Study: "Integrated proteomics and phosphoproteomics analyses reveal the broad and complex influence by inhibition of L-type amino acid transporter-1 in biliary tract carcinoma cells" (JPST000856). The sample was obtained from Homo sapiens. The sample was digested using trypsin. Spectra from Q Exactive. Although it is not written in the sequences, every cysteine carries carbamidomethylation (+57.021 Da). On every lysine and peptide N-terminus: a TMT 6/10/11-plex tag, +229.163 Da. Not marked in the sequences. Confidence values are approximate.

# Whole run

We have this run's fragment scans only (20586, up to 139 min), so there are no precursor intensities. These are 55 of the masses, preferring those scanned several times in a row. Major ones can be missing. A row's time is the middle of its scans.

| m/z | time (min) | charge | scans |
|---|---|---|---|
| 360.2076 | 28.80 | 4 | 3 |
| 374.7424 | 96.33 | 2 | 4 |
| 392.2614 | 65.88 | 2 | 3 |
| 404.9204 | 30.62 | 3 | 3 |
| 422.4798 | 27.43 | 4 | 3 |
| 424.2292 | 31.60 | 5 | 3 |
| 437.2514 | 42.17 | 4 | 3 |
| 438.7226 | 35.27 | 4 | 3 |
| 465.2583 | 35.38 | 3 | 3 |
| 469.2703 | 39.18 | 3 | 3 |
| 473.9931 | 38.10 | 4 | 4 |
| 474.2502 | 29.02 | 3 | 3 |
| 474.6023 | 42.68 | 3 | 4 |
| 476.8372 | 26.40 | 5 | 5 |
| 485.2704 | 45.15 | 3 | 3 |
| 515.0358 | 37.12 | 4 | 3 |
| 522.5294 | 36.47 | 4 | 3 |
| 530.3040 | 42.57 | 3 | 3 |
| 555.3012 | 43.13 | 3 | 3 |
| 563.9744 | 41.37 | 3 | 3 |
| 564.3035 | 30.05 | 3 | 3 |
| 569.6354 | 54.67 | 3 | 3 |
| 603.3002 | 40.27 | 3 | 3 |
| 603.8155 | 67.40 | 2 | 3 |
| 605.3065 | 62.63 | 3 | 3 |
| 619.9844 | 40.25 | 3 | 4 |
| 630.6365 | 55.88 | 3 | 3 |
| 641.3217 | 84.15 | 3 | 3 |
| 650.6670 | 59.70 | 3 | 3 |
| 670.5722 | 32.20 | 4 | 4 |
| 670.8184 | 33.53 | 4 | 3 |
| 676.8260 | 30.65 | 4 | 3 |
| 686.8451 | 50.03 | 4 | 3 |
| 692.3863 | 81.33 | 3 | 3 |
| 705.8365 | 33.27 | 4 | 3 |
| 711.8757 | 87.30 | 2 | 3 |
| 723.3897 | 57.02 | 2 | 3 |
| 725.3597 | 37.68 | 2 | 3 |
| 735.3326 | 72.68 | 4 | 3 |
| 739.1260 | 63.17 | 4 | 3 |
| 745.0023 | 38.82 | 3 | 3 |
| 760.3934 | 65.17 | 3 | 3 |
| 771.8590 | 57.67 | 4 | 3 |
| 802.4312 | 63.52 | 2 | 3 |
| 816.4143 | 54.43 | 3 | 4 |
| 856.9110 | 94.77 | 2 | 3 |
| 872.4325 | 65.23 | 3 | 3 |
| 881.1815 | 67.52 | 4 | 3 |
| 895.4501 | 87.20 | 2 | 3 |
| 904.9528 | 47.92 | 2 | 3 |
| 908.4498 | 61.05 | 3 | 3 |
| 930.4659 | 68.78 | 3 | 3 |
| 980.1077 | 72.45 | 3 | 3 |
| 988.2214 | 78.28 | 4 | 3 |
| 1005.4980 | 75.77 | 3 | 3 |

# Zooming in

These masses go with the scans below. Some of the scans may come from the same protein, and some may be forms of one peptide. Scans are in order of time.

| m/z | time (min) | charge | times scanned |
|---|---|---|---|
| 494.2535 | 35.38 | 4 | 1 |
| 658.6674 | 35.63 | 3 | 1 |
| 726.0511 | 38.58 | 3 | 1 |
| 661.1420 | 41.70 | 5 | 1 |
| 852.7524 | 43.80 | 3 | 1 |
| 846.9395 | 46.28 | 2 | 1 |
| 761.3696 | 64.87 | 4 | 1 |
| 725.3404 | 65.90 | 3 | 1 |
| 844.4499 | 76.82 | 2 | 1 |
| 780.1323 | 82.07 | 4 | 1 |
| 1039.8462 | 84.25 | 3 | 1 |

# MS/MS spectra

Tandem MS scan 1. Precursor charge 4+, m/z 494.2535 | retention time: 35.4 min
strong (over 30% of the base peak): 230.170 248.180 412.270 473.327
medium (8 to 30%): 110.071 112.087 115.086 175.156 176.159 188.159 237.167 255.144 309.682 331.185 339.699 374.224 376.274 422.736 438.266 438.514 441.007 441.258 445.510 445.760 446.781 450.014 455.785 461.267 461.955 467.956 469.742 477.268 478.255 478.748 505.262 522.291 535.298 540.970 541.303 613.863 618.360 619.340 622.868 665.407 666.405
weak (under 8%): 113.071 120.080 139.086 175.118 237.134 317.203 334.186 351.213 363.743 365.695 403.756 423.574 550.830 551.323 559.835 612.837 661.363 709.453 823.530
Ions assigned:
376.274,y1
473.327,y2
237.167,y2++
363.743,y4++
823.530,y5
412.270,y5++
317.203,b1
374.224,b2
505.262,b3
661.363,b4
331.185,b4++
709.453,y4-NH3
403.756,y5-NH3++
446.781,y6-H3PO4++
365.695,b5-H3PO4++
477.268,a3
351.213,int PPR
112.087,imm. R-NH3
230.170,tag ion
Sequences that fit:
1. SGMRS(+79.97)RS(+79.97)PPRPK (near certain)

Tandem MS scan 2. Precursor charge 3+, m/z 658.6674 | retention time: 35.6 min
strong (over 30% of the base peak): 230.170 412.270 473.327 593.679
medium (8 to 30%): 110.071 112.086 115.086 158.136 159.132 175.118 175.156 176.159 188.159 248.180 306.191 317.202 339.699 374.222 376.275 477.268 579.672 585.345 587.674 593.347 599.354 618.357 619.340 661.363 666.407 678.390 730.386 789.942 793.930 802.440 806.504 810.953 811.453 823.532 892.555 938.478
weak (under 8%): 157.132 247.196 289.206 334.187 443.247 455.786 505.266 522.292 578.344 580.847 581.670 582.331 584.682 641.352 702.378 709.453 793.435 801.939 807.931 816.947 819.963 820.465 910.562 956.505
Same neutral mass as scan 1, in a different charge state and at about the same time. Recurring here: that scan's b1, b2, b3, b4, y1, y2, y5 and y5++.
Ions assigned:
376.275,y1
473.327,y2
823.532,y5
412.270,y5++
317.202,b1
374.222,b2
505.266,b3
661.363,b4
709.453,y4-NH3
806.504,y5-NH3
892.555,y6-H3PO4
730.386,b5-H3PO4
289.206,a1
477.268,a3
112.086,imm. R-NH3
230.170,tag ion
Sequences that fit:
1. SGMRS(+79.97)RS(+79.97)PPRPK (near certain)

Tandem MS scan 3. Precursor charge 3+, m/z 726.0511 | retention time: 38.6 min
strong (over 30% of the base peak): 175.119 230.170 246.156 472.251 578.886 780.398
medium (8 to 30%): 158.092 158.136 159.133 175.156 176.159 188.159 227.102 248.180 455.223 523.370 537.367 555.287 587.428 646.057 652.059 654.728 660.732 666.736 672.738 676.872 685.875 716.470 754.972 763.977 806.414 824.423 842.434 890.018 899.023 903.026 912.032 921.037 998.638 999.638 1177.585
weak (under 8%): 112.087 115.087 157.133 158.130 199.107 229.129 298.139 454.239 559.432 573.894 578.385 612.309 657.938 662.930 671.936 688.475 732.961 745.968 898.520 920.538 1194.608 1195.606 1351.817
Ions assigned:
175.119,y1
246.156,y2
472.251,y4
587.428,b1
716.470,b2
537.367,b3++
158.092,y1-NH3
229.129,y2-NH3
454.239,y4-H2O
455.223,y4-NH3
555.287,y5-H3PO4
824.423,y8-H3PO4
578.886,b4-H3PO4++
662.930,b6-H3PO4++
559.432,a1
688.475,a2
199.107,int PE-CO
227.102,int PE
298.139,int PEA
112.087,imm. R-NH3
230.170,tag ion
Sequences that fit:
1. KEKT(+79.97)PATT(+79.97)PEAR (near certain)

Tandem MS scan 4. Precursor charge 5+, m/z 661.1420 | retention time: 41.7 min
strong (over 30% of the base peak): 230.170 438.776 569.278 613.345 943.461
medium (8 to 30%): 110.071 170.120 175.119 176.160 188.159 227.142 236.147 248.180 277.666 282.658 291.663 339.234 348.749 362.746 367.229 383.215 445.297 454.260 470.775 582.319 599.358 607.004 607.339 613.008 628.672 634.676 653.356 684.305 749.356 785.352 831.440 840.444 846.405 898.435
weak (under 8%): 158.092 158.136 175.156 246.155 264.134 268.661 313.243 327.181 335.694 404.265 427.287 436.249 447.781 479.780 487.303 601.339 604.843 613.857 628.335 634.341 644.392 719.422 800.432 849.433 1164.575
Ions assigned:
175.119,y1
246.155,y2
383.215,y3
569.278,y5
684.305,y6
785.352,y7
898.435,y8
849.433,y13++
367.229,b1
454.260,b2
582.319,b3
291.663,b3++
653.356,b4
327.181,b4++
158.092,y1-NH3
436.249,b2-H2O
282.658,b3-H2O++
604.843,b7-NH3++
339.234,a1
644.392,int AQSK
800.432,int PEKTD
110.071,imm. H
230.170,tag ion
Sequences that fit:
1. HSQAQSKPT(+79.97)TPEKTDLTN(+0.98)GEHAR (very likely)

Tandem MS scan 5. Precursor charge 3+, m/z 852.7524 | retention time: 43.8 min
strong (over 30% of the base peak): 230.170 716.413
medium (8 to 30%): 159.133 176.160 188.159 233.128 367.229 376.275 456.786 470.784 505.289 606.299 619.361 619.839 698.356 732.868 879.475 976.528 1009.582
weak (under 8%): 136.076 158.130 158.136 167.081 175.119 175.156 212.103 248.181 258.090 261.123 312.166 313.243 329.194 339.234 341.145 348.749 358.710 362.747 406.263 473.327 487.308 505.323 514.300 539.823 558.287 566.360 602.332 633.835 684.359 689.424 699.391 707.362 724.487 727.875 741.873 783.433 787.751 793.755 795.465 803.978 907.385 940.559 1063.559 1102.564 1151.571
Ions assigned:
376.275,y1
619.361,y3
716.413,y4
358.710,y4++
879.475,y5
976.528,y6
1063.559,y7
367.229,b1
724.487,b2
362.747,b2++
406.263,b3++
940.559,b4
470.784,b4++
487.308,y2-H2O
602.332,y3-NH3
699.391,y4-NH3
1009.582,b5-H3PO4
505.289,b5-H3PO4++
633.835,b7-H3PO4++
698.356,b8-H3PO4++
741.873,b9-H3PO4++
339.234,a1
212.103,int PN
233.128,int PY-CO
258.090,int PC
261.123,int PY
341.145,int PNE
136.076,imm. Y
230.170,tag ion
Sequences that fit:
1. HKSES(+79.97)PCESPYPNEK (near certain)

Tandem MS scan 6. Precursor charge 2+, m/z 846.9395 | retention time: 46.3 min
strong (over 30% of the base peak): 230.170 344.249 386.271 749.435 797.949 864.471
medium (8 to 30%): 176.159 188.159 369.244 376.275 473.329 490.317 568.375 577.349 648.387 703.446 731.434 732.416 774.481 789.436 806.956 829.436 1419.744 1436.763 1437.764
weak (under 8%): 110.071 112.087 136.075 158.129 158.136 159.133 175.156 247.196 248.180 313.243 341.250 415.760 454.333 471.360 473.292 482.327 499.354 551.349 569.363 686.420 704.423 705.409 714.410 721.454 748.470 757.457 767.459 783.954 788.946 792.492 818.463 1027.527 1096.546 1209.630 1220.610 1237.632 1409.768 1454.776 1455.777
Ions assigned:
376.275,y1
490.317,y2
577.349,y3
648.387,y4
749.435,y5
386.271,b1
499.354,b2
473.292,y2-NH3
482.327,b2-NH3
568.375,b3-H2O
569.363,b3-NH3
471.360,a2
797.949,prec-H3PO4++
112.087,imm. R-NH3
136.075,imm. Y
230.170,tag ion
Sequences that fit:
1. RLSY(+79.97)N(+0.98)TASNK (toss-up)
2. RLS(+79.97)YNTASNK picked at isotope +1 (long shot)
3. RLSYNT(+79.97)ASNK picked at isotope +1 (long shot)

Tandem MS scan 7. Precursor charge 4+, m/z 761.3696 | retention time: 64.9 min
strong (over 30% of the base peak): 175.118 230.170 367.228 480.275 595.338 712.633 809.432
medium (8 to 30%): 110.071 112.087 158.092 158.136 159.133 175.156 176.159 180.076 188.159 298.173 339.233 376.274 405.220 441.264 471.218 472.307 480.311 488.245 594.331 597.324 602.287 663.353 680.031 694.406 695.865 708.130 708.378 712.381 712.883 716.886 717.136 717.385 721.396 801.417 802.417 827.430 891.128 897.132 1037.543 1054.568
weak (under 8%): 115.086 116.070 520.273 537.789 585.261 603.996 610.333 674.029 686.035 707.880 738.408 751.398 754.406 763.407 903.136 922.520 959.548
Ions assigned:
175.118,y1
488.245,y4
602.287,y5
959.548,y6
480.275,y6++
537.789,y7++
594.331,y8++
367.228,b1
480.311,b2
595.338,b3
298.173,b3++
694.406,b4
809.432,b5
405.220,b5++
922.520,b6
1037.543,b7
597.324,b8++
158.092,y1-NH3
471.218,y4-NH3
585.261,y5-NH3
695.865,b10-H3PO4++
339.233,a1
472.307,int KN
110.071,imm. H
112.087,imm. R-NH3
230.170,tag ion
Sequences that fit:
1. HLDVDLDRQS(+79.97)LSS(+79.97)IDKNPSER (toss-up)
2. HLDVDLDRQS(+79.97)LS(+79.97)SIDKNPSER (long shot)

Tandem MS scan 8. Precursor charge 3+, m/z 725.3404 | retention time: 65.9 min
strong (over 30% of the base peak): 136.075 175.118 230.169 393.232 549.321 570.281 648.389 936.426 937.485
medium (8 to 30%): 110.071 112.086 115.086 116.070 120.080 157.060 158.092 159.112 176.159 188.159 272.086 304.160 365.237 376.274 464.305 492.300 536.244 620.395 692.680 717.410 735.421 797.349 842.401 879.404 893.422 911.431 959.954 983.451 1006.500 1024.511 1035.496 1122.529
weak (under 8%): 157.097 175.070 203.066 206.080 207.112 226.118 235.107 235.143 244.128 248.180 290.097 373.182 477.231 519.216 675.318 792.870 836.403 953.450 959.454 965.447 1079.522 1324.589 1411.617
Ions assigned:
175.118,y1
304.160,y2
393.232,b1
492.300,b2
549.321,b3
648.389,b4
735.421,b5
937.485,b7
1024.511,b8
158.092,y1-NH3
373.182,y3-H3PO4
536.244,y4-H3PO4
953.450,y8-H3PO4
477.231,y8-H3PO4++
570.281,y10-H3PO4++
792.870,y15-H3PO4++
842.401,y16-H3PO4++
717.410,b5-H2O
1006.500,b8-H2O
365.237,a1
464.305,a2
620.395,a4
692.680,prec-H3PO4+++
157.060,int SS-H2O
157.097,int VG
175.070,int SS
203.066,int SD
226.118,int GVS-H2O
244.128,int GVS
272.086,int SSD-H2O
290.097,int SSD
112.086,imm. R-NH3
120.080,imm. F
136.075,imm. Y
230.169,tag ion
Sequences that fit:
1. YVGVSSDSVGGFRYS(+79.97)ER (near certain)

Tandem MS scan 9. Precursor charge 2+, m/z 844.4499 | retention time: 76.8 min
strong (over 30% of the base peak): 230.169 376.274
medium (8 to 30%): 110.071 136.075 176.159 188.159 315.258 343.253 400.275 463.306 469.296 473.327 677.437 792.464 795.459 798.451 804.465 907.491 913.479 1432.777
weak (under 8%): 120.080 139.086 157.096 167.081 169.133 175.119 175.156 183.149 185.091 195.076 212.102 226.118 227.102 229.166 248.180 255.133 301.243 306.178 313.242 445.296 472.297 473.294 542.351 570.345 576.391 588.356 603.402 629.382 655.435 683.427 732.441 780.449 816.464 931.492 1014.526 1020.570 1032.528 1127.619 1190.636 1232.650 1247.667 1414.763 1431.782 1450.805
Ions assigned:
376.274,y1
463.306,y2
576.391,y3
677.437,y4
792.464,y5
907.491,y6
1020.570,y7
343.253,b1
400.275,b2
445.296,y2-H2O
1190.636,y9-H3PO4
1247.667,y10-H3PO4
469.296,b3-H3PO4
570.345,b4-H3PO4
683.427,b5-H3PO4
798.451,b6-H3PO4
913.479,b7-H3PO4
1014.526,b8-H3PO4
1127.619,b9-H3PO4
315.258,a1
795.459,prec-H3PO4++
230.169,tag ion
Sequences that fit:
1. IGS(+79.97)TIDDTISK (very likely)
2. IGST(+79.97)IDDTISK (long shot)

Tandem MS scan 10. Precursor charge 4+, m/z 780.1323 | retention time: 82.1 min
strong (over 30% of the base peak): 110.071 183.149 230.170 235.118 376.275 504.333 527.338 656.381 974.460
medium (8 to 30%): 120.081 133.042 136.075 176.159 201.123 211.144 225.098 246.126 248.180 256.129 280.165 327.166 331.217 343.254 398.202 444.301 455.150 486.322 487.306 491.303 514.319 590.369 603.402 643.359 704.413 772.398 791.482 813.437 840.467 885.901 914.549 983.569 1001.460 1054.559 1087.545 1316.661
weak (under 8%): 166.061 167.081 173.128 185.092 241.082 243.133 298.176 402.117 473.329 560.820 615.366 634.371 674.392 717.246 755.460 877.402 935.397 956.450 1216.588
Ions assigned:
376.275,y1
491.303,y2
590.369,y3
704.413,y4
914.549,y6
343.254,b1
514.319,b3
643.359,b4
772.398,b5
974.460,b7
1087.545,b8
1216.588,b9
983.569,y7-H3PO4
560.820,y8-H3PO4++
956.450,b7-H2O
486.322,a3
615.366,a4
402.117,int PHS(+79.97)
110.071,imm. H
133.042,imm. C(cam)
230.170,tag ion
Sequences that fit:
1. IGNEESDLEEACILPHS(+79.97)PINVDK (near certain)

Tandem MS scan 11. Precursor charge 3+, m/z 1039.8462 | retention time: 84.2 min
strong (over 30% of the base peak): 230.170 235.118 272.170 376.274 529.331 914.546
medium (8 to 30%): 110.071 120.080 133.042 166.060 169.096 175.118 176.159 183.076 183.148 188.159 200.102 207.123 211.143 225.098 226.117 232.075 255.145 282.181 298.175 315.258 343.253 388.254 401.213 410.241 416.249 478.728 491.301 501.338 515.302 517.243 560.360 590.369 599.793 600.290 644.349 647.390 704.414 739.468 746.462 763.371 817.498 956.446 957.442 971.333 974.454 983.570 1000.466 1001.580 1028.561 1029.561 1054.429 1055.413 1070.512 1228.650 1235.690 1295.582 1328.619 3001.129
Same neutral mass as scan 10, in a different charge state, but 2 min later. A modification may sit on another residue here, which would move the fragments between the two sites. Recurring here: scan 10's b1, y1, y2, y3, y4 and y6.
Ions assigned:
376.274,y1
491.301,y2
590.369,y3
704.414,y4
817.498,y5
914.546,y6
1001.580,y7
1235.690,y9
343.253,b1
1054.429,b7
983.570,y7-H2O
956.446,b7-H3PO4
315.258,a1
298.175,int SPI
110.071,imm. H
133.042,imm. C(cam)
230.170,tag ion
957.442,b7-H3PO4 iso1
Sequences that fit:
1. IGNEES(+79.97)DLEEACILPHSPINVDK (very likely)

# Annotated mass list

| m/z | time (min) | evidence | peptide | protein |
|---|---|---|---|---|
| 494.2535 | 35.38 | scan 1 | SGMRS(+79.97)RS(+79.97)PPRPK | CACTIN |
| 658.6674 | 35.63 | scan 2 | SGMRS(+79.97)RS(+79.97)PPRPK | CACTIN |
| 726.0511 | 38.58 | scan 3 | KEKT(+79.97)PATT(+79.97)PEAR | THOC2 |
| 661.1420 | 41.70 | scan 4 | HSQAQSKPT(+79.97)TPEKTDLTN(+0.98)GEHAR | ARFGEF2 |
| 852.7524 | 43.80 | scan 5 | HKSES(+79.97)PCESPYPNEK | THOC2 |
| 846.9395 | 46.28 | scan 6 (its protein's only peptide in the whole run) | RLSY(+79.97)N(+0.98)TASNK (modification uncertain) | RPL34 (rests on one peptide) |
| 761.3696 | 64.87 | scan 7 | HLDVDLDRQS(+79.97)LSS(+79.97)IDKNPSER (site uncertain) | ARFGEF2 |
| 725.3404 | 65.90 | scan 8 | YVGVSSDSVGGFRYS(+79.97)ER | CLINT1 |
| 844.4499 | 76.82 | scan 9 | IGS(+79.97)TIDDTISK (site uncertain) | CLINT1 |
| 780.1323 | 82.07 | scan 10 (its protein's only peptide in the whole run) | IGNEESDLEEACILPHS(+79.97)PINVDK | HERC2P3 (or a close relative) (rests on one peptide) |
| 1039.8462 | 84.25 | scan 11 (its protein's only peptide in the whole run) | IGNEES(+79.97)DLEEACILPHSPINVDK | HERC2P3 (or a close relative) (rests on one peptide) |

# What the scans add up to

- Scans 3 and 5: 2 peptides of THO complex subunit 2 (THOC2, Q8NI27). These scans cover residues 1282-1293 and 1512-1526 of its 1593 residues.
- Scans 4 and 7: 2 peptides of Brefeldin A-inhibited guanine nucleotide-exchange protein 2 (ARFGEF2, Q9Y6D5). These scans cover residues 235-257 and 1502-1522 of its 1785 residues.
- Scans 8 and 9: 2 peptides of Clathrin interactor 1 (CLINT1, Q14677). These scans cover residues 159-175 and 208-218 of its 625 residues.